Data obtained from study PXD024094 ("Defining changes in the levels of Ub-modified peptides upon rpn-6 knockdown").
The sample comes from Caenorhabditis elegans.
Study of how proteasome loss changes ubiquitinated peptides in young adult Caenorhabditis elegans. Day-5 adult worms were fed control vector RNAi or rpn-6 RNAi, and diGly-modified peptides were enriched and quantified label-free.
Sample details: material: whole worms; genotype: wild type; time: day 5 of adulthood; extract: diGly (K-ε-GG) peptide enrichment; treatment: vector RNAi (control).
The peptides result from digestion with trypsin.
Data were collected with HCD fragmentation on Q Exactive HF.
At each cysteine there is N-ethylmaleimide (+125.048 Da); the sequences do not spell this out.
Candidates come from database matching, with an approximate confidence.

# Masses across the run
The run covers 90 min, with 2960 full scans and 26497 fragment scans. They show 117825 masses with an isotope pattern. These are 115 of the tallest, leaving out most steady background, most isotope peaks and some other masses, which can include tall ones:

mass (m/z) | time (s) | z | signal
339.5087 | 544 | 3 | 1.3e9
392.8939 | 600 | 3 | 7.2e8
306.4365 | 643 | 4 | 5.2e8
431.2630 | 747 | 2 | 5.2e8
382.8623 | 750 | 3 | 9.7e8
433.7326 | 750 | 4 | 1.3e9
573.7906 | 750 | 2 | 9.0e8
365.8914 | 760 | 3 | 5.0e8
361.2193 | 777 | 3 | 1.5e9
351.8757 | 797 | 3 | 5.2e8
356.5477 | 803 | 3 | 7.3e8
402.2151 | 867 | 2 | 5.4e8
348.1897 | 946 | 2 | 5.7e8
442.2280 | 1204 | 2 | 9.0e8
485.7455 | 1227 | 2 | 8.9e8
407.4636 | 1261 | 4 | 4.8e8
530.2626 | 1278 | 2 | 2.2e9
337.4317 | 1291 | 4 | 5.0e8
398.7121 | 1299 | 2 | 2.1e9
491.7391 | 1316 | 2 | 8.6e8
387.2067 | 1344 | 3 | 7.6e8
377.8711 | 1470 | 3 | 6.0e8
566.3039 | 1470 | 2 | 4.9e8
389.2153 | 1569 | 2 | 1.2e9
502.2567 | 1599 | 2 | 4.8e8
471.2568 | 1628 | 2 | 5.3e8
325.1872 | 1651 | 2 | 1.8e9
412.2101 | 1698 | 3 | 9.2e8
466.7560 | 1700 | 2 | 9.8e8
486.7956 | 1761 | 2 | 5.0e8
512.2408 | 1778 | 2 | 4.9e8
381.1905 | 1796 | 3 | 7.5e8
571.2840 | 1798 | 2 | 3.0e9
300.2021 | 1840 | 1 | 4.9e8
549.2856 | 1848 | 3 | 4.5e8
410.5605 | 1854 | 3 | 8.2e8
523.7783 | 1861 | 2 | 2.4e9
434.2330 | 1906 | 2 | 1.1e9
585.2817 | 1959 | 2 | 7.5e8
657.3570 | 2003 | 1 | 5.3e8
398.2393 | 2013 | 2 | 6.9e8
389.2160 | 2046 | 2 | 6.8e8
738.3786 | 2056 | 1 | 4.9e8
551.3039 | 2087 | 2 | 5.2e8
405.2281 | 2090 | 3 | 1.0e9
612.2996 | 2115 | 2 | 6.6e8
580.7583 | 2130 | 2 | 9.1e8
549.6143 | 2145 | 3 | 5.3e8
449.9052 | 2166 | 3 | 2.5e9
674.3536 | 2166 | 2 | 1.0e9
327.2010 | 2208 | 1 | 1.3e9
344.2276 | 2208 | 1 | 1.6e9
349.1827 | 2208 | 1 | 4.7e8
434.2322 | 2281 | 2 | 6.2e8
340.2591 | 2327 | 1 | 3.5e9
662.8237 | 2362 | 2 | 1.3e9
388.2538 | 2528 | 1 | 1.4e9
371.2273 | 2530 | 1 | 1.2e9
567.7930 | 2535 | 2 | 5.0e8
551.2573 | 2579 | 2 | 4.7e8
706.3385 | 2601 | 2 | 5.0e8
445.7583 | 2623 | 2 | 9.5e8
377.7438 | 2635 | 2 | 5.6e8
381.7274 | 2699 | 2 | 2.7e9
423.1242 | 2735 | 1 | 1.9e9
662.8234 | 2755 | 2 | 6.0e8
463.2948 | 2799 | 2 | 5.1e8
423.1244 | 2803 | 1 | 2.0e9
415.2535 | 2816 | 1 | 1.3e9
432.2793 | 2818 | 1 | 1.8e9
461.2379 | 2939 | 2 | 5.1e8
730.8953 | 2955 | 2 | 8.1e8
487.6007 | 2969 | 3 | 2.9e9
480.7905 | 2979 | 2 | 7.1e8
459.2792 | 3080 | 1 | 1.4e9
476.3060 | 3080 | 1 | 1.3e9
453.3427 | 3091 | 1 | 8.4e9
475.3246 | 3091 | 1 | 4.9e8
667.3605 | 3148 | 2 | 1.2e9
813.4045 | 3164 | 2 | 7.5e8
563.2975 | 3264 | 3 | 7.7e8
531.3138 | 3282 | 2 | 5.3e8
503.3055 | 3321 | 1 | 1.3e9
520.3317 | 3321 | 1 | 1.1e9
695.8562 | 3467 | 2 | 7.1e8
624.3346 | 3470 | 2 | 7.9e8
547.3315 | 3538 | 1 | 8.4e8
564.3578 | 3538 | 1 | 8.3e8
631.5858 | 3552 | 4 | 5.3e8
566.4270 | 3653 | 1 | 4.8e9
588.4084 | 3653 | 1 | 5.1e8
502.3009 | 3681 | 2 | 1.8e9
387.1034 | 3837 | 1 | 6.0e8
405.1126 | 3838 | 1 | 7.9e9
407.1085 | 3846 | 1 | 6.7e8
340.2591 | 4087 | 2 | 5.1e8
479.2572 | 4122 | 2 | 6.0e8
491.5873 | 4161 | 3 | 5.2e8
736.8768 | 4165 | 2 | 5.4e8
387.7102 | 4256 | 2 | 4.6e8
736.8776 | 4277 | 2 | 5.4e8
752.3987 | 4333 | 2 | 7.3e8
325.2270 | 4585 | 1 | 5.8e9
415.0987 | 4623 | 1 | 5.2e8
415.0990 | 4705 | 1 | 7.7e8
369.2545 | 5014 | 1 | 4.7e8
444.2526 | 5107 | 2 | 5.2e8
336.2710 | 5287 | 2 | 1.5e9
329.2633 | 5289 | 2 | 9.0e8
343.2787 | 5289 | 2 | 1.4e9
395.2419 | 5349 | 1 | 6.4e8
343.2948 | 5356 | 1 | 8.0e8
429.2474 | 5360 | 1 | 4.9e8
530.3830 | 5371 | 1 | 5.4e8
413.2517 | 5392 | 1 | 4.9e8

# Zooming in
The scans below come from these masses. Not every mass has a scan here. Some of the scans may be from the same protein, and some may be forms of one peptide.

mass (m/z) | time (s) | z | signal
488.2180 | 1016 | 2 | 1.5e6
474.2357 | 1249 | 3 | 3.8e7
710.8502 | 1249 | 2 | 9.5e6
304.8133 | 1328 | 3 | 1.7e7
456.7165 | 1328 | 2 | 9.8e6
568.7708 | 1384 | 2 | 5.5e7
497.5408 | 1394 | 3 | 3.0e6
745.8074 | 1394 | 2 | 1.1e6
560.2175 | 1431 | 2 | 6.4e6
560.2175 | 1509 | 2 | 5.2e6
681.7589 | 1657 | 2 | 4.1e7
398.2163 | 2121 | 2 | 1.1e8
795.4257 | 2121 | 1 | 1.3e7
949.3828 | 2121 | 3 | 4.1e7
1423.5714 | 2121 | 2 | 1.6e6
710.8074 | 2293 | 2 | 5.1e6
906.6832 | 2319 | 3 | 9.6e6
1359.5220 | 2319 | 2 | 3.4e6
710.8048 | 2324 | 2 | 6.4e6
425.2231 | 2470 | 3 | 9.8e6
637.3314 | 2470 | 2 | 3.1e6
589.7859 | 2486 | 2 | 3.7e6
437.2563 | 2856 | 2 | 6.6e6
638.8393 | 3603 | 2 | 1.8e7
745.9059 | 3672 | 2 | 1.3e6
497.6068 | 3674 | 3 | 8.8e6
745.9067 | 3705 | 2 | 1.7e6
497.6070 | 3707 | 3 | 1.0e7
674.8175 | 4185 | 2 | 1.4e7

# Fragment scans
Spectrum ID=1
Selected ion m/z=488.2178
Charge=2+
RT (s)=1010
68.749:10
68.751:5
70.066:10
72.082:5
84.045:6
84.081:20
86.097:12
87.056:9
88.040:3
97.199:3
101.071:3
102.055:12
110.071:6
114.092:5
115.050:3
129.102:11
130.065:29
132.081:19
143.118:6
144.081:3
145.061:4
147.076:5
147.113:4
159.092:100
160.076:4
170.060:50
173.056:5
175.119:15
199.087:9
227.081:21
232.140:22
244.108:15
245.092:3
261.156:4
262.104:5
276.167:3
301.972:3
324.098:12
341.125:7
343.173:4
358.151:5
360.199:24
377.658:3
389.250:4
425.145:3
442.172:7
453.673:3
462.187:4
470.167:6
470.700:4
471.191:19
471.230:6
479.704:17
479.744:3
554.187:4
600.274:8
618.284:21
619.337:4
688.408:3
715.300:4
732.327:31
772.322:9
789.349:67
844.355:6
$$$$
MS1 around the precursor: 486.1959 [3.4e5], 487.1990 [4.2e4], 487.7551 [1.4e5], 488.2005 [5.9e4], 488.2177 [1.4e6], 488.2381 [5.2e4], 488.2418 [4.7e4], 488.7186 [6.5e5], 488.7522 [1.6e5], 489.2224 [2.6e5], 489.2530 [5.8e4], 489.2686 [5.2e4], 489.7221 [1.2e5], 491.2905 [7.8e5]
Peak assignments: 84.045 (Imm-E-H2O), 87.056 (Imm-N), 101.071 (Imm-Q), 102.055 (Imm-E), 159.092 (Imm-W), 175.119 (y1), 232.140 (y2), 244.108 (b2), 341.125 (b3-NH3), 343.173 (y3-NH3), 358.151 (b3), 360.199 (y3), 470.167 (b4-NH3), 471.230 (y4-H2O), 479.704 (prec-NH3++), 600.274 (y5-H2O), 618.284 (y5), 715.300 (y6-NH3), 732.327 (y6), 772.322 (y7-NH3), 789.349 (y7)
Potential peptides:
- WGNEEQGR [firm, 99%]

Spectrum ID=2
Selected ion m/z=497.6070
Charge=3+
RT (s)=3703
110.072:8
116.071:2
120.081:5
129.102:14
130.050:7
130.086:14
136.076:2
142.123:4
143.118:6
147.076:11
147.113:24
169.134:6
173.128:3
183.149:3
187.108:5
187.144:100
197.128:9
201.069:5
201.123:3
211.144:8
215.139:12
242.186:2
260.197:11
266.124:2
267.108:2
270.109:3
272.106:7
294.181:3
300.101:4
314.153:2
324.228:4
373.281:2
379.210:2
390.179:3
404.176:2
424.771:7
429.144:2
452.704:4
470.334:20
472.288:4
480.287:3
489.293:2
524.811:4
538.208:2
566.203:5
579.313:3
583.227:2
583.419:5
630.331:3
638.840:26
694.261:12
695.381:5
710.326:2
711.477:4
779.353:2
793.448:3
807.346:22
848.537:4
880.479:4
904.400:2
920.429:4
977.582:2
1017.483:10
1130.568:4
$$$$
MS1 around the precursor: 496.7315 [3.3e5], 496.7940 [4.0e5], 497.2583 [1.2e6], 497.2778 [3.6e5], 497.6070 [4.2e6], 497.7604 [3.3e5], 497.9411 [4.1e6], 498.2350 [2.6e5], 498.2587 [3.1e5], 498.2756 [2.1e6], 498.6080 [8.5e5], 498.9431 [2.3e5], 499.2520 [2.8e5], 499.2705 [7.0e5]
Peak assignments: 110.072 (Imm-H), 129.102 (y1-H2O), 130.086 (y1-NH3), 147.113 (y1), 183.149 (internal IP-CO), 187.144 (y3++), 197.128 (b2-H2O), 211.144 (internal IP), 215.139 (b2), 242.186 (y2-H2O), 260.197 (y2), 266.124 (internal HQ), 267.108 (internal EH), 272.106 (internal CA-CO), 300.101 (internal CA), 324.228 (internal IPL), 373.281 (y3), 379.210 (internal HQI), 424.771 (y7++), 429.144 (internal CAE), 470.334 (y4), 480.287 (y8-H2O++), 489.293 (y8++), 524.811 (y9++), 566.203 (internal CAEH), 583.419 (y5), 630.331 (y10-NH3++), 638.840 (y10++), 695.381 (y11++), 711.477 (y6), 848.537 (y7), 977.582 (y8)
Potential peptides:
- TLCAEHQIPLIK [firm, 99%]

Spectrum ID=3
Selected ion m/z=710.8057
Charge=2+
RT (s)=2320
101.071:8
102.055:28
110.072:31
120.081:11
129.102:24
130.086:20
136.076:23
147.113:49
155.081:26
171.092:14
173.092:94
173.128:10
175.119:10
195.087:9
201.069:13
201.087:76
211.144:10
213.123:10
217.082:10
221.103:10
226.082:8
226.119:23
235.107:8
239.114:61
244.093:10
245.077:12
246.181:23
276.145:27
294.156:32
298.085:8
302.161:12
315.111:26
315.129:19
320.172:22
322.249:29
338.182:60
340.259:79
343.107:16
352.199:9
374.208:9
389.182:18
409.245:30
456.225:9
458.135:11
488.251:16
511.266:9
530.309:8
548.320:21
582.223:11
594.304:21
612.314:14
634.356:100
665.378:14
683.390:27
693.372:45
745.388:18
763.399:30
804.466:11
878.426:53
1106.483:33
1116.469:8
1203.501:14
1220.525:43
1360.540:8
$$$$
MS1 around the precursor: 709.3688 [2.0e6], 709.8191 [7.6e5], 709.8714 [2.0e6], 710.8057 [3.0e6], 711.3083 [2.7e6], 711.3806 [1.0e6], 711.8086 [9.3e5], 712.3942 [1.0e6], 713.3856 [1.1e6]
Peak assignments: 101.071 (Imm-Q), 102.055 (Imm-E), 129.102 (y1-H2O), 130.086 (y1-NH3), 136.076 (Imm-Y), 147.113 (y1), 173.092 (a2), 201.087 (b2), 217.082 (internal DE-CO), 226.082 (internal EN-H2O), 226.119 (internal PQ), 244.093 (internal EN), 245.077 (internal DE), 246.181 (y2), 315.111 (internal NC-CO), 315.129 (b3), 343.107 (internal NC), 389.182 (internal PQY), 409.245 (y3), 458.135 (internal NCD), 488.251 (internal PQYV), 634.356 (y5), 745.388 (y6-H2O), 763.399 (y6), 878.426 (y7), 1106.483 (y8), 1203.501 (y9-NH3), 1220.525 (y9)
Potential peptides:
- AENCDEPQYVK [firm, 99%]

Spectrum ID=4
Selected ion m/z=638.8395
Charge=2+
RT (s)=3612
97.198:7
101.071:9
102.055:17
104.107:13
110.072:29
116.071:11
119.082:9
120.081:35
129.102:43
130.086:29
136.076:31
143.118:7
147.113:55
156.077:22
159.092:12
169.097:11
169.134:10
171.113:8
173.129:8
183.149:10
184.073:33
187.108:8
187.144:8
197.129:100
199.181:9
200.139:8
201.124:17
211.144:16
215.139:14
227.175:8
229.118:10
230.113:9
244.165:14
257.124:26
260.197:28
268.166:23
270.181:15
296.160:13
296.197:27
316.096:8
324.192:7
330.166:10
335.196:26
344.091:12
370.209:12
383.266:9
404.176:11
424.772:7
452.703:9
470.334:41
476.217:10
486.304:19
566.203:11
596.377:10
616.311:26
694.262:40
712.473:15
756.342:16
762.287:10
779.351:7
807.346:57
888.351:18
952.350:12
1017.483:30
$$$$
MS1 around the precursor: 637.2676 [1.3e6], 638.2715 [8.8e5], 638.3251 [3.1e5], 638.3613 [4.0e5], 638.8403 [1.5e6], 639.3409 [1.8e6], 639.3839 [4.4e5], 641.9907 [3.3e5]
Against scan 2, this peptide measures about 214.13 Da lighter. Recurring here: that scan's y1, y2, y4 and y7++.
Peak assignments: 101.071 (Imm-Q), 102.055 (Imm-E), 110.072 (Imm-H), 129.102 (y1-H2O), 130.086 (y1-NH3), 147.113 (y1), 260.197 (y2), 404.176 (b6++), 424.772 (y7++), 452.703 (b7++), 470.334 (y4), 566.203 (b4), 694.262 (b5), 779.351 (a6), 807.346 (b6), 1017.483 (b8)
Potential peptides:
- CAEHQIPLIK [firm, 99%]

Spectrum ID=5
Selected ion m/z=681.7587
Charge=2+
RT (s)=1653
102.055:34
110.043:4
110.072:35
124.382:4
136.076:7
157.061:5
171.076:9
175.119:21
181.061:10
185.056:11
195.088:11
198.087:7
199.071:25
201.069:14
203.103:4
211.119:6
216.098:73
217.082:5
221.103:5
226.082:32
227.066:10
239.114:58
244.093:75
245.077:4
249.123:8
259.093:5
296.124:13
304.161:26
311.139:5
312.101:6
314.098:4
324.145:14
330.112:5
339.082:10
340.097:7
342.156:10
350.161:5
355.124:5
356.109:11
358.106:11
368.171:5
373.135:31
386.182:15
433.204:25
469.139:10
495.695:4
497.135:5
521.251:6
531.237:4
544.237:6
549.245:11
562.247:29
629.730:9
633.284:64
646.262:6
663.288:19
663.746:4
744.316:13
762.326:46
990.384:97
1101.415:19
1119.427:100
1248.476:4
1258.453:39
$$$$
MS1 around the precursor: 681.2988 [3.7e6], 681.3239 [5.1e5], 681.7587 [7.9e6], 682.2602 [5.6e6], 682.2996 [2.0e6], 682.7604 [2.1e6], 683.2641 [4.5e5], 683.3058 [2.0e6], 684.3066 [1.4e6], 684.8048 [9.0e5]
Peak assignments: 102.055 (Imm-E), 175.119 (y1), 216.098 (a2), 226.082 (b2-H2O), 227.066 (b2-NH3), 244.093 (b2), 259.093 (internal EE), 304.161 (y2), 330.112 (internal EC-CO), 340.097 (internal EC-H2O), 355.124 (b3-H2O), 356.109 (b3-NH3), 358.106 (internal EC), 373.135 (b3), 433.204 (y3), 495.695 (y7++), 544.237 (y4-H2O), 562.247 (y4), 633.284 (y5), 744.316 (y6-H2O), 762.326 (y6), 990.384 (y7), 1101.415 (y8-H2O), 1119.427 (y8), 1248.476 (y9)
Potential peptides:
- NEECEAEEER [firm, 99%]

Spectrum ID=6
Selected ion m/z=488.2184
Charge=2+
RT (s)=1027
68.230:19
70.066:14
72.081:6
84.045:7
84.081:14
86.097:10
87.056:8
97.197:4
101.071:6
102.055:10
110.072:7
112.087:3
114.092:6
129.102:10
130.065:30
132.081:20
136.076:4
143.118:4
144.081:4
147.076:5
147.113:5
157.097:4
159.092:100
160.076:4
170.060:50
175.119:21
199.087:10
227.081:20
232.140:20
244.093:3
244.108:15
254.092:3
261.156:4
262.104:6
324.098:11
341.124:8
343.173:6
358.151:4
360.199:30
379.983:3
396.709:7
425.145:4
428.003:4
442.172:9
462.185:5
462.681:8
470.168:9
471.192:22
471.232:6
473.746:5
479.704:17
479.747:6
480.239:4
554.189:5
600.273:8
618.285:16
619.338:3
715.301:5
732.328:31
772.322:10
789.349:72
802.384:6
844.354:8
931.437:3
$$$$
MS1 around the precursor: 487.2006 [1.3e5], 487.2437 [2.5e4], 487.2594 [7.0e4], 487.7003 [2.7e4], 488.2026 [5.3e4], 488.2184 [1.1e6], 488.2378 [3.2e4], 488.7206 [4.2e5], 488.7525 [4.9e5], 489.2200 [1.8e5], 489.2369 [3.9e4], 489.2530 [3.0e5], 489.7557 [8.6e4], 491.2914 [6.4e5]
Same precursor as scan 1 and at about the same time. The peaks in common include scan 1's b2, b3, y1, y2, y3, y5, y6 and y7.
Peak assignments: 84.045 (Imm-E-H2O), 87.056 (Imm-N), 101.071 (Imm-Q), 102.055 (Imm-E), 112.087 (Imm-R-NH3), 159.092 (Imm-W), 175.119 (y1), 232.140 (y2), 244.093 (internal NE), 244.108 (b2), 341.124 (b3-NH3), 343.173 (y3-NH3), 358.151 (b3), 360.199 (y3), 470.168 (b4-NH3), 471.232 (y4-H2O), 479.704 (prec-NH3++), 600.273 (y5-H2O), 618.285 (y5), 715.301 (y6-NH3), 732.328 (y6), 772.322 (y7-NH3), 789.349 (y7)
Potential peptides:
- WGNEEQGR [firm, 99%]

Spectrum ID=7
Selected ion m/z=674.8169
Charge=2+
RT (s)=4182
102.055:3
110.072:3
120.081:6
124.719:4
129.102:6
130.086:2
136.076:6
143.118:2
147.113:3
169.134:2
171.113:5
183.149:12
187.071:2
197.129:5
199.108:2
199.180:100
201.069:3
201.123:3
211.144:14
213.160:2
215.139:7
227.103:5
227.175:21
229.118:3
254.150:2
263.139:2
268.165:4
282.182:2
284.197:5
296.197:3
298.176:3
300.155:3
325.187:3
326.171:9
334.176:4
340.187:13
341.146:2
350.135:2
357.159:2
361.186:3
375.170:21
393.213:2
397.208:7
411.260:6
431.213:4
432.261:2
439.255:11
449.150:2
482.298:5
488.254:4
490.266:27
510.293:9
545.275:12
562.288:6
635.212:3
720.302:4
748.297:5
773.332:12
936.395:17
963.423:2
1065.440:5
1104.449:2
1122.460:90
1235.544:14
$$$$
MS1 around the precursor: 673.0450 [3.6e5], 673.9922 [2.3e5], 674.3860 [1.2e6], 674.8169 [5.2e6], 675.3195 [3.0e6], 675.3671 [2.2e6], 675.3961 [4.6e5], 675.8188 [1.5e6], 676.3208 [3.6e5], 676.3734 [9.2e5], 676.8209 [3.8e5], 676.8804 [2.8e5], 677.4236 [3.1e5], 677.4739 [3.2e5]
Peak assignments: 102.055 (Imm-E), 129.102 (y1-H2O), 130.086 (y1-NH3), 136.076 (Imm-Y), 143.118 (internal IG-CO), 147.113 (y1), 171.113 (internal IG), 187.071 (internal GE), 199.180 (a2), 227.175 (b2), 284.197 (b3), 300.155 (internal IGE), 350.135 (internal GEY), 357.159 (y2-H2O), 375.170 (y2), 449.150 (internal YCG), 488.254 (y3), 545.275 (y4), 773.332 (y5), 936.395 (y6), 1065.440 (y7), 1104.449 (y8-H2O), 1122.460 (y8), 1235.544 (y9)
Potential peptides:
- IIGEYCGLCK [firm, 99%]

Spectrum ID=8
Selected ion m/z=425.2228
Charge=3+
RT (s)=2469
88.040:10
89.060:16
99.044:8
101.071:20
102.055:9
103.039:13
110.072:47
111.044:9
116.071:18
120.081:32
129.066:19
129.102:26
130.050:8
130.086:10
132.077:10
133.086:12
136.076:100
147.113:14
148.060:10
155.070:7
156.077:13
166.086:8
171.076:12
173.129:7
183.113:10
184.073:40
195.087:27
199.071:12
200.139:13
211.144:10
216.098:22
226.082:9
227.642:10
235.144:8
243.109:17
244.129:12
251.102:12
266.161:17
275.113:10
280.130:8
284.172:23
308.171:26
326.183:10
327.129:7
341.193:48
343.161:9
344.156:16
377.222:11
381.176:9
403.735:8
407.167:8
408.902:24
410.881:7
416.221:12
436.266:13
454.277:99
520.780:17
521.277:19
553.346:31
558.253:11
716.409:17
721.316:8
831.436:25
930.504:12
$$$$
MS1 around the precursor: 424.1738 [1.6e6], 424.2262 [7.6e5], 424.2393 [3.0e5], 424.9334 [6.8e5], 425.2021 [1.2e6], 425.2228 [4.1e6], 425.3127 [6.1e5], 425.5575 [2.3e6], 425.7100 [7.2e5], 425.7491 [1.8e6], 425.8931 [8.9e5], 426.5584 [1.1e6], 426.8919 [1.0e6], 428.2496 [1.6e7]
Peak assignments: 88.040 (Imm-D), 101.071 (Imm-Q), 110.072 (Imm-H), 129.102 (y1-H2O), 130.086 (y1-NH3), 136.076 (Imm-Y), 147.113 (y1), 195.087 (internal GH), 199.071 (b2-NH3), 216.098 (b2), 227.642 (y4++), 243.109 (internal NQ), 266.161 (y2-H2O), 284.172 (y2), 308.171 (internal LGH), 327.129 (b3-NH3), 341.193 (y3), 343.161 (internal QVD), 344.156 (b3), 416.221 (y7++), 436.266 (y4-H2O), 454.277 (y4), 520.780 (y9-H2O++), 521.277 (y9-NH3++), 553.346 (y5), 558.253 (b5), 716.409 (y6), 721.316 (b6), 831.436 (y7), 930.504 (y8)
Potential peptides:
- TNQVDYVLGHK [firm, 99%]

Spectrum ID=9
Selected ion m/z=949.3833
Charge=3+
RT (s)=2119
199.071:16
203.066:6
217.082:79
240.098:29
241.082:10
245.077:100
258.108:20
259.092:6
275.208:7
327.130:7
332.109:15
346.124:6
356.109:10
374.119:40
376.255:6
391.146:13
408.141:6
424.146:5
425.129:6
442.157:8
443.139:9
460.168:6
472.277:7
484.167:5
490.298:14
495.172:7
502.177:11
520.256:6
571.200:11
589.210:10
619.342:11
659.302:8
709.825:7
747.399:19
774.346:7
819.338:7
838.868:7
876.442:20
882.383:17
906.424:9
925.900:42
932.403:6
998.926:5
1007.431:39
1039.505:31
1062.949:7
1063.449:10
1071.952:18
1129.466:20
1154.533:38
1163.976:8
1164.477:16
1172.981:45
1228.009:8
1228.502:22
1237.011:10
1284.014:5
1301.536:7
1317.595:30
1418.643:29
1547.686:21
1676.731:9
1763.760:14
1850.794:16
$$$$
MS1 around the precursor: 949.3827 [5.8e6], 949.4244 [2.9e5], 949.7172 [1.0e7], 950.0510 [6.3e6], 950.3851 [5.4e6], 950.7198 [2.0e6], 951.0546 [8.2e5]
Peak assignments: 203.066 (internal SD), 217.082 (a2), 240.098 (internal EQ-H2O), 241.082 (internal EE-H2O), 245.077 (b2), 258.108 (internal EQ), 259.092 (internal EE), 275.208 (y2), 332.109 (internal SDE), 346.124 (a3), 356.109 (b3-H2O), 374.119 (b3), 376.255 (y3), 408.141 (internal DEY), 442.157 (internal YDY), 460.168 (internal EQSD), 484.167 (b4-H2O), 490.298 (y4), 495.172 (internal SDEY), 502.177 (b4), 520.256 (y8++), 571.200 (b5-H2O), 589.210 (b5), 619.342 (y5), 659.302 (y10++), 709.825 (y11++), 747.399 (y6), 774.346 (y12++), 838.868 (y13++), 876.442 (y7), 882.383 (y14++), 925.900 (y15++), 998.926 (y16-NH3++), 1007.431 (y16++), 1039.505 (y8), 1062.949 (y17-H2O++), 1063.449 (y17-NH3++), 1071.952 (y17++), 1129.466 (y18++), 1154.533 (y9), 1163.976 (y19-H2O++), 1164.477 (y19-NH3++), 1172.981 (y19++), 1228.009 (y20-H2O++), 1228.502 (y20-NH3++), 1237.011 (y20++), 1301.536 (y21++), 1317.595 (y10), 1418.643 (y11), 1547.686 (y12), 1676.731 (y13), 1763.760 (y14), 1850.794 (y15)
Potential peptides:
- DEEQSDEYSSEETYDYEQENTKK [firm, 99%]

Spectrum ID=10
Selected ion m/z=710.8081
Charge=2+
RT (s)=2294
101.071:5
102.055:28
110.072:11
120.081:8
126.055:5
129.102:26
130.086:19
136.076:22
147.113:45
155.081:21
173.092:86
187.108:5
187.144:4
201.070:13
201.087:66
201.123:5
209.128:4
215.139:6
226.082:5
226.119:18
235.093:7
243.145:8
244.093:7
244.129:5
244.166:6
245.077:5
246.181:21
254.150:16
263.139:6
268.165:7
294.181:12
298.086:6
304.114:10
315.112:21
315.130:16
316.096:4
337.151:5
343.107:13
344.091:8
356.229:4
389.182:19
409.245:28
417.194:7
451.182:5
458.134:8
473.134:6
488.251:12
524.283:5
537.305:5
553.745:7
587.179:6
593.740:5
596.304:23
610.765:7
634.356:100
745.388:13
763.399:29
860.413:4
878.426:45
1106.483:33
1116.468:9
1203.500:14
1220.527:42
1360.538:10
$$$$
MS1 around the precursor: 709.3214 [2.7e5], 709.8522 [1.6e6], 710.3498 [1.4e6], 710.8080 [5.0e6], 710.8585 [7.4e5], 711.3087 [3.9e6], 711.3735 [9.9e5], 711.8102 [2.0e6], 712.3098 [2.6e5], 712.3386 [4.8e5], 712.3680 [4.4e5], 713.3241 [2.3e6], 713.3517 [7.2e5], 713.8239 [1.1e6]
Same precursor as scan 3 and at about the same time. The peaks in common include that scan's y1, y2, y3, y5, y6, y7, y8 and y9.
Peak assignments: 101.071 (Imm-Q), 102.055 (Imm-E), 129.102 (y1-H2O), 130.086 (y1-NH3), 136.076 (Imm-Y), 147.113 (y1), 173.092 (a2), 201.087 (b2), 226.082 (internal EN-H2O), 226.119 (internal PQ), 244.093 (internal EN), 245.077 (internal DE), 246.181 (y2), 263.139 (internal YV), 315.112 (internal NC-CO), 315.130 (b3), 316.096 (internal CD-CO), 343.107 (internal NC), 344.091 (internal CD), 389.182 (internal PQY), 409.245 (y3), 458.134 (internal NCD), 473.134 (internal CDE), 488.251 (internal PQYV), 537.305 (y4), 553.745 (y8++), 587.179 (internal ENCD), 610.765 (y9++), 634.356 (y5), 745.388 (y6-H2O), 763.399 (y6), 860.413 (y7-H2O), 878.426 (y7), 1106.483 (y8), 1203.500 (y9-NH3), 1220.527 (y9)
Potential peptides:
- AENCDEPQYVK [firm, 99%]

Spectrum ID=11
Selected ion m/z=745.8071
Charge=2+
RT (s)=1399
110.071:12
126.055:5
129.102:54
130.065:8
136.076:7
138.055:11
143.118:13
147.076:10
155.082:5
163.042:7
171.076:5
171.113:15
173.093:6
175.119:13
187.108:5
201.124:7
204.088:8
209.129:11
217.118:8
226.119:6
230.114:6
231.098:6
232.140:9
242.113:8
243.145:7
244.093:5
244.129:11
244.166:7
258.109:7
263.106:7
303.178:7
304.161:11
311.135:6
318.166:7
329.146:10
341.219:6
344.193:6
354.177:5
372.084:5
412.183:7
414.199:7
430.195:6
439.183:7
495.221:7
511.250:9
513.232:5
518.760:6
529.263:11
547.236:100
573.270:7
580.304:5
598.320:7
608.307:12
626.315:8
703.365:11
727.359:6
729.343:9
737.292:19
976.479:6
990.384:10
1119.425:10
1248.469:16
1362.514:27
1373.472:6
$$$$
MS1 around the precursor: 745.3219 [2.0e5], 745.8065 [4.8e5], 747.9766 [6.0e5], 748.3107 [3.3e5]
Relative to scan 5, this peptide measures about 128.10 Da heavier. The peaks in common include scan 5's y1, y2, y7, y8 and y9.
Peak assignments: 175.119 (y1), 226.119 (b2-NH3), 243.145 (b2), 304.161 (y2), 344.193 (a3), 354.177 (b3-H2O), 737.292 (prec-NH3++), 990.384 (y7), 1119.425 (y8), 1248.469 (y9), 1362.514 (y10)
Potential peptides:
- KNEECEAEEER [firm, 99%]

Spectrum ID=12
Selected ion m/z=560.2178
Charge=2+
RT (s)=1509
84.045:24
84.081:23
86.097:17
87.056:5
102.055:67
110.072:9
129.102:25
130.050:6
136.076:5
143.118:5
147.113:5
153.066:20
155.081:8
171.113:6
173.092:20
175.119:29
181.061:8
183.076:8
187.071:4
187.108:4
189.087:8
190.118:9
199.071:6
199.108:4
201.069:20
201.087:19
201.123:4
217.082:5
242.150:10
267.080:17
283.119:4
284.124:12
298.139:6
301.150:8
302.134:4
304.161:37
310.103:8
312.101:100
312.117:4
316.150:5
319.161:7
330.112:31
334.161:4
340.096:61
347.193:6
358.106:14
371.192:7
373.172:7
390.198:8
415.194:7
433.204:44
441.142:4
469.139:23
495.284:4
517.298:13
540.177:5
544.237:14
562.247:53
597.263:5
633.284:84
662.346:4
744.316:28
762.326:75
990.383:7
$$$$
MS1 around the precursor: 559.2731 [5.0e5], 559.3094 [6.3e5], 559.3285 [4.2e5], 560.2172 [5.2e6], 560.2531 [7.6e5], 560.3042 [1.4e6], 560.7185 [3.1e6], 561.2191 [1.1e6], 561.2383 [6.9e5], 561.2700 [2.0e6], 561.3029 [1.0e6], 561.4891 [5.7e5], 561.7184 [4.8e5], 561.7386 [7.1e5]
Relative to scan 5, this peptide measures about 243.08 Da lighter. The peaks in common include scan 5's y1, y2, y3, y4, y5, y6 and y7.
Peak assignments: 84.045 (Imm-E-H2O), 102.055 (a1), 173.092 (internal EA-CO), 175.119 (y1), 183.076 (internal EA-H2O), 201.087 (internal EA), 304.161 (y2), 330.112 (a2), 340.096 (b2-H2O), 358.106 (b2), 415.194 (y3-H2O), 433.204 (y3), 469.139 (b3-H2O), 540.177 (b4-H2O), 544.237 (y4-H2O), 562.247 (y4), 633.284 (y5), 744.316 (y6-H2O), 762.326 (y6), 990.383 (y7)
Potential peptides:
- ECEAEEER [firm, 99%]

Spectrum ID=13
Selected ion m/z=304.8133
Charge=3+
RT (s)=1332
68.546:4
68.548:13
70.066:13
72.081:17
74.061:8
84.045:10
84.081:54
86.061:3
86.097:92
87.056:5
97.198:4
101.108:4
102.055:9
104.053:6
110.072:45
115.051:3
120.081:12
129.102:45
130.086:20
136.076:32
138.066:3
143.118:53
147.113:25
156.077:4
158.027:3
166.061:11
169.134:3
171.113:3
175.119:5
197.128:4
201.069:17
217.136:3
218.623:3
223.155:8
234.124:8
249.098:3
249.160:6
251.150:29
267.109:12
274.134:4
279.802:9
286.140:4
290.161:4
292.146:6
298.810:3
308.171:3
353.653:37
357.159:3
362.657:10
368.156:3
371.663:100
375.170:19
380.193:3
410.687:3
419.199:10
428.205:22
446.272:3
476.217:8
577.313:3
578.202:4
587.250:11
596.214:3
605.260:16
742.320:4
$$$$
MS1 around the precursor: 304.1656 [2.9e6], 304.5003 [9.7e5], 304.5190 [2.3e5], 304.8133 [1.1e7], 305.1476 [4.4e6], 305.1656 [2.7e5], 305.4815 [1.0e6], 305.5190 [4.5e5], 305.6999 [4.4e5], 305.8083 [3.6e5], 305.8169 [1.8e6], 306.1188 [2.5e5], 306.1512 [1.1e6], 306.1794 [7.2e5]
Peak assignments: 74.061 (y1++), 84.045 (Imm-E-H2O), 84.081 (Imm-K-NH3), 86.097 (Imm-L/I), 101.108 (Imm-K), 102.055 (Imm-E), 110.072 (Imm-H), 129.102 (y1-H2O), 130.086 (y1-NH3), 143.118 (a2), 147.113 (y1), 171.113 (b2), 223.155 (internal LH-CO), 249.098 (internal HE-H2O), 251.150 (internal LH), 267.109 (internal HE), 290.161 (b3-H2O), 298.810 (prec-H2O+++), 308.171 (b3), 357.159 (y2-H2O), 362.657 (y5-H2O++), 368.156 (internal HET), 371.663 (y5++), 375.170 (y2), 380.193 (internal LHE), 419.199 (b4-H2O), 428.205 (y6++), 476.217 (y3), 587.250 (y4-H2O), 596.214 (internal HETC), 605.260 (y4), 742.320 (y5)
Potential peptides:
- GLHETCK [firm, 99%]

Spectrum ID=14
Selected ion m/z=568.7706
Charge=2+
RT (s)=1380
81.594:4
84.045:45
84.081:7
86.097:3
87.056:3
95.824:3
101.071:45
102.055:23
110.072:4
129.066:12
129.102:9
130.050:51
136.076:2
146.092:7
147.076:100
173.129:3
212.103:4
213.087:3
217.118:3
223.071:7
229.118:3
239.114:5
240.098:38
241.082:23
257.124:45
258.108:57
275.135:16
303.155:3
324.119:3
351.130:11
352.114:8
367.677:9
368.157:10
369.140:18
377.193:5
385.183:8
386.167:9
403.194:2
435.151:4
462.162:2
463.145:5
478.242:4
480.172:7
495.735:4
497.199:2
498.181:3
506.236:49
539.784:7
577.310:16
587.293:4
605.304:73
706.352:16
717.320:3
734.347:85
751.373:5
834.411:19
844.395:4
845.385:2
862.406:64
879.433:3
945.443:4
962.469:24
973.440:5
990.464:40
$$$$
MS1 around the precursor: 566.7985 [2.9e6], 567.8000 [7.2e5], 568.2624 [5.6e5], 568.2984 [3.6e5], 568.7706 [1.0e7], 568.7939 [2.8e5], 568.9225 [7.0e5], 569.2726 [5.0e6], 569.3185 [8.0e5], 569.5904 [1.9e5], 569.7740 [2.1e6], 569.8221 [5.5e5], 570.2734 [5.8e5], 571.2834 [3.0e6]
Peak assignments: 84.045 (Imm-E-H2O), 101.071 (Imm-Q), 102.055 (Imm-E), 129.066 (y1-H2O), 130.050 (y1-NH3), 136.076 (Imm-Y), 147.076 (y1), 229.118 (internal EV), 257.124 (y2-H2O), 258.108 (y2-NH3), 275.135 (y2), 303.155 (b5++), 367.677 (b6++), 377.193 (b3), 385.183 (y3-H2O), 386.167 (y3-NH3), 403.194 (y3), 478.242 (a4), 495.735 (b8++), 506.236 (b4), 577.310 (a5), 587.293 (b5-H2O), 605.304 (b5), 706.352 (a6), 717.320 (b6-NH3), 734.347 (b6), 834.411 (a7), 844.395 (b7-H2O), 845.385 (b7-NH3), 862.406 (b7), 962.469 (a8), 973.440 (b8-NH3), 990.464 (b8)
Potential peptides:
- RGYEVEQQQ [firm, 99%]

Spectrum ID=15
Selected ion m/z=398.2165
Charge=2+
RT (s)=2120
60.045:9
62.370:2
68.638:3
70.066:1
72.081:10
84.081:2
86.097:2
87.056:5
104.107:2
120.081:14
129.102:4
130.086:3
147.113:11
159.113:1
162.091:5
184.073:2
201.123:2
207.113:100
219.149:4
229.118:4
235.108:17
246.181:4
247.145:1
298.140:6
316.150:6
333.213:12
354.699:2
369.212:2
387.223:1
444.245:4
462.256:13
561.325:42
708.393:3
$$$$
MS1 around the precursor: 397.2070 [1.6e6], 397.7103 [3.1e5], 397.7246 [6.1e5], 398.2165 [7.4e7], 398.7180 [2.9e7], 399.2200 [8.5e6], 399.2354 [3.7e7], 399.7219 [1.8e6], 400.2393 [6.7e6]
Peak assignments: 60.045 (a1), 72.081 (Imm-V), 84.081 (Imm-K-NH3), 120.081 (Imm-F), 129.102 (y1-H2O), 130.086 (y1-NH3), 147.113 (y1), 201.123 (internal VE-CO), 207.113 (a2), 219.149 (internal FV-CO), 229.118 (internal VE), 235.108 (b2), 246.181 (y2), 247.145 (internal FV), 298.140 (internal VES-H2O), 316.150 (internal VES), 333.213 (y3), 354.699 (y6++), 444.245 (y4-H2O), 462.256 (y4), 561.325 (y5), 708.393 (y6)
Potential peptides:
- SFVESVK [firm, 99%]

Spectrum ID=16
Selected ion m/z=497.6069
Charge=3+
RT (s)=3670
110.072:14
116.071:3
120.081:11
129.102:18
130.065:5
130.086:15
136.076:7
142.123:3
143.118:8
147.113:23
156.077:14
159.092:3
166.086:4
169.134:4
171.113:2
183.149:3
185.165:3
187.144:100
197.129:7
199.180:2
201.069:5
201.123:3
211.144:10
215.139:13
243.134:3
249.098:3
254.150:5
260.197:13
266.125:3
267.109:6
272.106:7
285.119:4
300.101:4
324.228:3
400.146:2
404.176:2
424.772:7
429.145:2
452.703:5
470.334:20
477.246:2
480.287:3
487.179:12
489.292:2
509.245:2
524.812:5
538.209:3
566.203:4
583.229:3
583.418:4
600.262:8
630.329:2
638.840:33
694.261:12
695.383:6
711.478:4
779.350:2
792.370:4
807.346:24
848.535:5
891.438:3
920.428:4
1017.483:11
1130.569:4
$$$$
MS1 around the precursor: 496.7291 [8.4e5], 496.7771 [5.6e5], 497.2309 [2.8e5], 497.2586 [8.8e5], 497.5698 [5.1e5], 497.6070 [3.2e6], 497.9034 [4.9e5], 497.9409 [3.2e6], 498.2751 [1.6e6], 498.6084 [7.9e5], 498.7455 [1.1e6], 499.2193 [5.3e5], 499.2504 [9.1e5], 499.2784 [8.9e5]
Same precursor as scan 2. The peaks in common include scan 2's y5, y6, y7, y7++, y8++, y9++, y10++ and y11++.
Peak assignments: 110.072 (Imm-H), 129.102 (y1-H2O), 130.086 (y1-NH3), 147.113 (y1), 183.149 (internal IP-CO), 187.144 (y3++), 197.129 (b2-H2O), 211.144 (internal IP), 215.139 (b2), 249.098 (internal EH-H2O), 260.197 (y2), 266.125 (internal HQ), 267.109 (internal EH), 272.106 (internal CA-CO), 300.101 (internal CA), 324.228 (internal IPL), 424.772 (y7++), 429.145 (internal CAE), 470.334 (y4), 480.287 (y8-H2O++), 489.292 (y8++), 524.812 (y9++), 566.203 (internal CAEH), 583.418 (y5), 630.329 (y10-NH3++), 638.840 (y10++), 695.383 (y11++), 711.478 (y6), 848.535 (y7)
Potential peptides:
- TLCAEHQIPLIK [firm, 99%]

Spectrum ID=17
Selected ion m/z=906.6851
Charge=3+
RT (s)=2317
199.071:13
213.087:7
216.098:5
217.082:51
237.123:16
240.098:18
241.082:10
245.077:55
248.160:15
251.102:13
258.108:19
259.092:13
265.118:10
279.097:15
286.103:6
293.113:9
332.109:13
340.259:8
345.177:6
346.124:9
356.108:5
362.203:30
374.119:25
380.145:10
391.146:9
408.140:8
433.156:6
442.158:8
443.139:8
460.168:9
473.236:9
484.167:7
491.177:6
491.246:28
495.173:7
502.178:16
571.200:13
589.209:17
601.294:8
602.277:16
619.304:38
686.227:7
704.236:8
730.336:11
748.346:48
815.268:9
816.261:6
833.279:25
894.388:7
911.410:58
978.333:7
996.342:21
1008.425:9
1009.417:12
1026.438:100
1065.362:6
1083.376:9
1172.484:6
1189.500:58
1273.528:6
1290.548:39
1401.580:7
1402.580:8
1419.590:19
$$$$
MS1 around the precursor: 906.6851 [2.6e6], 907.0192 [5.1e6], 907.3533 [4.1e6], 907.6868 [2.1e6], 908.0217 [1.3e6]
Compared with scan 9, this peptide measures about 128.09 Da lighter. The peaks in common include that scan's b2, b3, b4 and b5. Moved by the same mass: scan 9's y3 to 248.160 (y2 here), y4 to 362.203 (y3 here), y5 to 491.246 (y4 here), y6 to 619.304 (y5 here), y7 to 748.346 (y6 here).
Peak assignments: 216.098 (internal QS), 217.082 (a2), 237.123 (y4-H2O++), 240.098 (internal EQ-H2O), 241.082 (internal EE-H2O), 245.077 (b2), 248.160 (y2), 251.102 (internal YS), 258.108 (internal EQ), 259.092 (internal EE), 265.118 (internal TY), 279.097 (internal YD), 293.113 (internal EY), 332.109 (internal SDE), 345.177 (y3-NH3), 346.124 (a3), 356.108 (b3-H2O), 362.203 (y3), 374.119 (b3), 380.145 (internal EYS), 408.140 (internal DEY), 433.156 (internal SSEE), 442.158 (internal YDY), 460.168 (internal EQSD), 473.236 (y4-H2O), 484.167 (b4-H2O), 491.246 (y4), 495.173 (internal SDEY), 502.178 (b4), 571.200 (b5-H2O), 589.209 (b5), 601.294 (y5-H2O), 602.277 (y5-NH3), 619.304 (y5), 686.227 (b6-H2O), 704.236 (b6), 730.336 (y6-H2O), 748.346 (y6), 815.268 (b7-H2O), 833.279 (b7), 894.388 (y7-NH3), 911.410 (y7), 978.333 (b8-H2O), 996.342 (b8), 1008.425 (y8-H2O), 1009.417 (y8-NH3), 1026.438 (y8), 1065.362 (b9-H2O), 1083.376 (b9), 1172.484 (y9-NH3), 1189.500 (y9), 1273.528 (y10-NH3), 1290.548 (y10), 1401.580 (y11-H2O), 1402.580 (y11-H2O isotope), 1419.590 (y11)
Potential peptides:
- DEEQSDEYSSEETYDYEQENTK [firm, 99%]

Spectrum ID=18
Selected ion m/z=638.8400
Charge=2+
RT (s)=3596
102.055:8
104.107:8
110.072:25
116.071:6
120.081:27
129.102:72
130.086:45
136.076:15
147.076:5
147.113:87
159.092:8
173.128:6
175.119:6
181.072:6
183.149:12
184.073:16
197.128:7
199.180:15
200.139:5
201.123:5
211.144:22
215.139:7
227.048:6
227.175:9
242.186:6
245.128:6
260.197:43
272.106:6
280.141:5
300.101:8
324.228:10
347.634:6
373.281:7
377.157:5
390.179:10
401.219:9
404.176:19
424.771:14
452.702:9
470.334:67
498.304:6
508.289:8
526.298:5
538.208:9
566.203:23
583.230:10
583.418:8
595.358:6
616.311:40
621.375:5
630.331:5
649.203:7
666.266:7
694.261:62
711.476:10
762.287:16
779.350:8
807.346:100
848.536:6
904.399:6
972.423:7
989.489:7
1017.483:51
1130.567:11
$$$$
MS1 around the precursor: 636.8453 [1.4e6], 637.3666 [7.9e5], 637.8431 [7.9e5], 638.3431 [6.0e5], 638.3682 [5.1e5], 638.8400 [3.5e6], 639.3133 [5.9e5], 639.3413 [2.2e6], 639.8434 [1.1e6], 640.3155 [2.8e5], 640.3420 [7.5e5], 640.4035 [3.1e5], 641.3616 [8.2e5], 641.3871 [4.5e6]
Same precursor as scan 4 and at about the same time. The peaks in common include that scan's b6, b6++, b7++, b8, y1, y2, y4 and y7++.
Peak assignments: 102.055 (Imm-E), 110.072 (Imm-H), 129.102 (y1-H2O), 130.086 (y1-NH3), 147.113 (y1), 183.149 (internal IP-CO), 199.180 (internal LI-CO), 211.144 (internal IP), 227.175 (internal LI), 242.186 (y2-H2O), 260.197 (y2), 272.106 (a2), 300.101 (b2), 324.228 (internal IPL), 347.634 (b5++), 373.281 (y3), 404.176 (b6++), 424.771 (y7++), 452.702 (b7++), 470.334 (y4), 538.208 (a4), 566.203 (b4), 583.418 (y5), 630.331 (prec-NH3++), 666.266 (a5), 694.261 (b5), 711.476 (y6), 779.350 (a6), 807.346 (b6), 848.536 (y7), 904.399 (b7), 989.489 (a8), 1017.483 (b8), 1130.567 (b9)
Potential peptides:
- CAEHQIPLIK [firm, 99%]

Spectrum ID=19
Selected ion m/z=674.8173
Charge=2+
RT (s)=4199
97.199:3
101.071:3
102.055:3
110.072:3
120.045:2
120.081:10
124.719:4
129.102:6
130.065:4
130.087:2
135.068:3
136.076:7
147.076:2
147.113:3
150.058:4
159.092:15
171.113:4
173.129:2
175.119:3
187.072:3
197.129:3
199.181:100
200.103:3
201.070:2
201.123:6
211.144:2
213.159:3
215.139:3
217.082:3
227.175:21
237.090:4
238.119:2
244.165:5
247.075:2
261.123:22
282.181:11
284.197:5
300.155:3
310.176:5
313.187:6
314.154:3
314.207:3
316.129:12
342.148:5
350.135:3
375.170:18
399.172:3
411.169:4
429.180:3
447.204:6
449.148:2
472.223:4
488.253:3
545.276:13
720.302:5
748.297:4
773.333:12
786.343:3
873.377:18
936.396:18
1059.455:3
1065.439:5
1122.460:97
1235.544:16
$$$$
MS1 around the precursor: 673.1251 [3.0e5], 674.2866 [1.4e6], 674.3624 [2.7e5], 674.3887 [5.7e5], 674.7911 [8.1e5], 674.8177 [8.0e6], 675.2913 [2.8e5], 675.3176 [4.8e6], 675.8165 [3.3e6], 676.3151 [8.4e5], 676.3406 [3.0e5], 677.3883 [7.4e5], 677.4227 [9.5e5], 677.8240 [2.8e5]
The same precursor as scan 7 and at about the same time. The peaks in common include scan 7's y2, y3, y4, y5, y6, y7, y8 and y9.
Peak assignments: 102.055 (Imm-E), 129.102 (y1-H2O), 130.087 (y1-NH3), 136.076 (Imm-Y), 147.113 (y1), 171.113 (internal IG), 187.072 (internal GE), 199.181 (a2), 227.175 (b2), 284.197 (b3), 300.155 (internal IGE), 314.154 (internal LC-CO), 342.148 (internal LC), 350.135 (internal GEY), 375.170 (y2), 399.172 (internal CGL), 449.148 (internal YCG), 488.253 (y3), 545.276 (y4), 773.333 (y5), 786.343 (b6-H2O), 936.396 (y6), 1065.439 (y7), 1122.460 (y8), 1235.544 (y9)
Potential peptides:
- IIGEYCGLCK [firm, 99%]

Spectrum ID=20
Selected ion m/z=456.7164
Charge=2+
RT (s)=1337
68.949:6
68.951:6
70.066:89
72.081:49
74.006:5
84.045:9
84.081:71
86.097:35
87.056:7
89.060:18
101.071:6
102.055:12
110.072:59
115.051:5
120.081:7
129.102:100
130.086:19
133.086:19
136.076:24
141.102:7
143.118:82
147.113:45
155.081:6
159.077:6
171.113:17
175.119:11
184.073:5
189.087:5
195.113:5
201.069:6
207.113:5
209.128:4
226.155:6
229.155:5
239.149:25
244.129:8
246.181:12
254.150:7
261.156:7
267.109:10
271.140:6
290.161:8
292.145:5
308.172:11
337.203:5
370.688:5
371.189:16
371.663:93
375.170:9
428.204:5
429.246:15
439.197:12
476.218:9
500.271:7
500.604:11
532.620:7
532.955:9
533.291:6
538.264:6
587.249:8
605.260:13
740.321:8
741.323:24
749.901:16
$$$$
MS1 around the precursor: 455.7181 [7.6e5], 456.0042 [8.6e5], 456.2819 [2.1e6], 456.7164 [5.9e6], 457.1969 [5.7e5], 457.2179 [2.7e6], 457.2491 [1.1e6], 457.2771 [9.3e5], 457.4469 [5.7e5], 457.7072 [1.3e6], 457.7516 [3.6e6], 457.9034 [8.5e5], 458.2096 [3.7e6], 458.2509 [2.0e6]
The same neutral mass as scan 13, at another charge and at about the same time. Shared peaks include scan 13's b2, b3, y1, y2, y3, y4, y5++ and y6++.
Peak assignments: 84.045 (Imm-E-H2O), 84.081 (Imm-K-NH3), 86.097 (Imm-L/I), 102.055 (Imm-E), 110.072 (Imm-H), 129.102 (y1-H2O), 130.086 (y1-NH3), 143.118 (a2), 147.113 (y1), 171.113 (b2), 290.161 (b3-H2O), 308.172 (b3), 371.663 (y5++), 375.170 (y2), 428.204 (y6++), 476.218 (y3), 538.264 (b5), 587.249 (y4-H2O), 605.260 (y4)
Potential peptides:
- GLHETCK [firm, 98%]

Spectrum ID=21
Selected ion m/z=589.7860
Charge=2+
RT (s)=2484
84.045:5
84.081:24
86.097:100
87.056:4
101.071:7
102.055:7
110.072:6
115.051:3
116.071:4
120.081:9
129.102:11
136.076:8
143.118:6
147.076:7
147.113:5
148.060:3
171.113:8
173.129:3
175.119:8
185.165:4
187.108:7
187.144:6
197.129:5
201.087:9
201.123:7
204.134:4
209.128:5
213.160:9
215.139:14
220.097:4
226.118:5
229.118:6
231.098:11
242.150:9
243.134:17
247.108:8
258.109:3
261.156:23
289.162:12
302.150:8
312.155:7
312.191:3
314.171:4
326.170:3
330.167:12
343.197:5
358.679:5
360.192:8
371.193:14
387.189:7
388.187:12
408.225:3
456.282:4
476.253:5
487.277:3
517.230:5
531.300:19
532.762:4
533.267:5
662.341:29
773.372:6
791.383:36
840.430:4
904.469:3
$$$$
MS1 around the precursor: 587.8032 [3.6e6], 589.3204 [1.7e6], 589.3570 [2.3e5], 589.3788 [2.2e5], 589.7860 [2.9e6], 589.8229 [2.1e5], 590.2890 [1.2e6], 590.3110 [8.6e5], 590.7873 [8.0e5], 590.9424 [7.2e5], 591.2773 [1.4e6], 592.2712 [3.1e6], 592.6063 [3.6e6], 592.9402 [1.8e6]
Peak assignments: 84.045 (a1), 86.097 (Imm-L/I), 87.056 (Imm-N), 101.071 (Imm-Q), 102.055 (Imm-E), 136.076 (Imm-Y), 175.119 (y1), 215.139 (internal IE-CO), 243.134 (internal IE), 247.108 (a2), 289.162 (y2), 360.192 (a3), 387.189 (y5-H2O++), 388.187 (b3), 517.230 (b4), 531.300 (y3), 662.341 (y4), 773.372 (y5-H2O), 791.383 (y5), 904.469 (y6)
Potential peptides:
- (-17.03)-QYIEMK(+114.04)NR [good, 90%]

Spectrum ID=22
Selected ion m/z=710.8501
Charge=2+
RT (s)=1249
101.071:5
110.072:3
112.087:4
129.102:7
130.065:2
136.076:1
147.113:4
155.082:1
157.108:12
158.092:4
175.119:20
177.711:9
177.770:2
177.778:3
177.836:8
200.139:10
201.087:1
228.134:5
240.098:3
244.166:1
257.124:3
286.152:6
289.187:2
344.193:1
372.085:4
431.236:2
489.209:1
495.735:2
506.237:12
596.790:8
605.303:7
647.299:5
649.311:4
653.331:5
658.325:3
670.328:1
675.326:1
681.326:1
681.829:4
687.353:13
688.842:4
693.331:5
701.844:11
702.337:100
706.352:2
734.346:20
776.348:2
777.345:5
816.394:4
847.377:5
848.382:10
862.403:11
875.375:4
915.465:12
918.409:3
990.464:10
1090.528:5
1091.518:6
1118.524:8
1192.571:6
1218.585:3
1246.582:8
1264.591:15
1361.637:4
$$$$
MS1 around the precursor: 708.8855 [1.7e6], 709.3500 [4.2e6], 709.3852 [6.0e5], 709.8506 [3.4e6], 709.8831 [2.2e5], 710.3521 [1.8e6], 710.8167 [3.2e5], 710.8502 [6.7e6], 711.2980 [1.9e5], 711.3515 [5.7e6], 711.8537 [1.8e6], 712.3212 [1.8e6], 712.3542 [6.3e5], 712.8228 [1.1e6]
Against scan 14, this peptide measures about 284.16 Da heavier. Recurring here: scan 14's b4, b5, b6, b7, b8 and b8++. Moved by the same mass: that scan's y1 to 431.236 (y3 here), y3 to 687.353 (y5 here).
Peak assignments: 101.071 (Imm-Q), 112.087 (Imm-R-NH3), 136.076 (Imm-Y), 157.108 (y1-H2O), 158.092 (y1-NH3), 175.119 (y1), 257.124 (internal QQ), 286.152 (y2-NH3), 431.236 (y3), 489.209 (b4-NH3), 495.735 (b8++), 506.237 (b4), 605.303 (b5), 670.328 (y5-NH3), 687.353 (y5), 701.844 (prec-H2O++), 702.337 (prec-NH3++), 706.352 (a6), 734.346 (b6), 816.394 (y6), 862.403 (b7), 915.465 (y7), 990.464 (b8), 1090.528 (a9), 1118.524 (b9), 1218.585 (a10), 1246.582 (b10), 1264.591 (y10)
Potential peptides:
- RGYEVEQQQQR [firm, 99%]

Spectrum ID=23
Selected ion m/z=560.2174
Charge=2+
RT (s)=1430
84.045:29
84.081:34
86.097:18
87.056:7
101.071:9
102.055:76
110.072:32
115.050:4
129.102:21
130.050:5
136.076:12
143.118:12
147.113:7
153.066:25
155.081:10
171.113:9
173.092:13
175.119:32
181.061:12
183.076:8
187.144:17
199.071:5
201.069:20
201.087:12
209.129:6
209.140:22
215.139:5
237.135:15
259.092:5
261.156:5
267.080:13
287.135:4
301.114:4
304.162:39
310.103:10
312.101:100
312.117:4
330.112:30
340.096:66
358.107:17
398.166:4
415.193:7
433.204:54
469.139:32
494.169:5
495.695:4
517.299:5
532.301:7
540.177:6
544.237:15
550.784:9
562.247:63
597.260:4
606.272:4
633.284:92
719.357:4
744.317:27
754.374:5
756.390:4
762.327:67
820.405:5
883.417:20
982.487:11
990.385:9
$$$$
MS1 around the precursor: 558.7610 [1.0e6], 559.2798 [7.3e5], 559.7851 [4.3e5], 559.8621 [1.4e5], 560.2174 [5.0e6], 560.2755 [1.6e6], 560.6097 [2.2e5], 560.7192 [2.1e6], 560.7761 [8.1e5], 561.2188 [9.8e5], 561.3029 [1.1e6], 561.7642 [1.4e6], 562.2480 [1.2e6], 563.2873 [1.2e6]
The same precursor as scan 12. Recurring here: that scan's b2, y1, y2, y3, y4, y5, y6 and y7.
Peak assignments: 84.045 (Imm-E-H2O), 102.055 (a1), 173.092 (internal EA-CO), 175.119 (y1), 183.076 (internal EA-H2O), 201.087 (internal EA), 259.092 (internal EE), 287.135 (y2-NH3), 304.162 (y2), 330.112 (a2), 340.096 (b2-H2O), 358.107 (b2), 415.193 (y3-H2O), 433.204 (y3), 469.139 (b3-H2O), 495.695 (y7++), 540.177 (b4-H2O), 544.237 (y4-H2O), 562.247 (y4), 633.284 (y5), 744.317 (y6-H2O), 762.327 (y6), 990.385 (y7)
Potential peptides:
- ECEAEEER [firm, 99%]

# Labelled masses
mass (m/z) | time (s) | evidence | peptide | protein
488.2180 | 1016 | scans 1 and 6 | WGNEEQGR | rps-12
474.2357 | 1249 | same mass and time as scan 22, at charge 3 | RGYEVEQQQQR | vit-2
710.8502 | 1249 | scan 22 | RGYEVEQQQQR | vit-2
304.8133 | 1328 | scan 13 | GLHETCK | rps-12
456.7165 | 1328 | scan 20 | GLHETCK | rps-12
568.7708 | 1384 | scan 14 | RGYEVEQQQ | vit-2
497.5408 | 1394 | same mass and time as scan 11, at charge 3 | KNEECEAEEER | vit-2 (or a close relative)
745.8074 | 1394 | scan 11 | KNEECEAEEER | vit-2 (or a close relative)
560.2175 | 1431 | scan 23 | ECEAEEER | vit-2 (or a close relative)
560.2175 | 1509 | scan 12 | ECEAEEER | vit-2 (or a close relative)
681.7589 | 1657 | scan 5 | NEECEAEEER | vit-2 (or a close relative)
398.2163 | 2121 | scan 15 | SFVESVK | vit-2 (or a close relative)
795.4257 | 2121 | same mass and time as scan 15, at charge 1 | SFVESVK | vit-2 (or a close relative)
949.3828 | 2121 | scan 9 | DEEQSDEYSSEETYDYEQENTKK | vit-2
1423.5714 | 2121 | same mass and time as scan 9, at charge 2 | DEEQSDEYSSEETYDYEQENTKK | vit-2
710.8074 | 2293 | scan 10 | AENCDEPQYVK | rps-12
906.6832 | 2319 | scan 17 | DEEQSDEYSSEETYDYEQENTK | vit-2
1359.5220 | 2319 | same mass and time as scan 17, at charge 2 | DEEQSDEYSSEETYDYEQENTK | vit-2
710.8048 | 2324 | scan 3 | AENCDEPQYVK | rps-12
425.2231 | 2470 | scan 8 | TNQVDYVLGHK | pqn-22
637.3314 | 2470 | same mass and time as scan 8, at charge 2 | TNQVDYVLGHK | pqn-22
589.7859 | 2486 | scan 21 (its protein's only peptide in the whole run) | (-17.03)-QYIEMK(+114.04)NR | F14E5.2 (rests on one peptide)
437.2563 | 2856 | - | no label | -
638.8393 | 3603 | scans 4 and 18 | CAEHQIPLIK | rps-12
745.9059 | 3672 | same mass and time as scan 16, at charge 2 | TLCAEHQIPLIK | rps-12
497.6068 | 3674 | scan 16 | TLCAEHQIPLIK | rps-12
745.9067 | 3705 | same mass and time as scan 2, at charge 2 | TLCAEHQIPLIK | rps-12
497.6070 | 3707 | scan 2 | TLCAEHQIPLIK | rps-12
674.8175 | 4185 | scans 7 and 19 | IIGEYCGLCK | rps-12

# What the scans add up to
- Scans 1, 2, 3, 4, 6, 7, 10, 13, 16, 18, 19 and 20: 6 peptides of Small ribosomal subunit protein eS12 (rps-12, P49196). These scans cover residues 42-48, 61-71, 75-86, 92-101 and 122-129 of its 140 residues.
- Scans 5, 9, 11, 12, 14, 15, 17, 22 and 23: 8 peptides of Vitellogenin-2 (vit-2, P05690). These scans cover residues 1472-1482, 1495-1517, 1555-1565 and 1599-1605 of its 1613 residues. 4 of the peptides could also come from a close relative.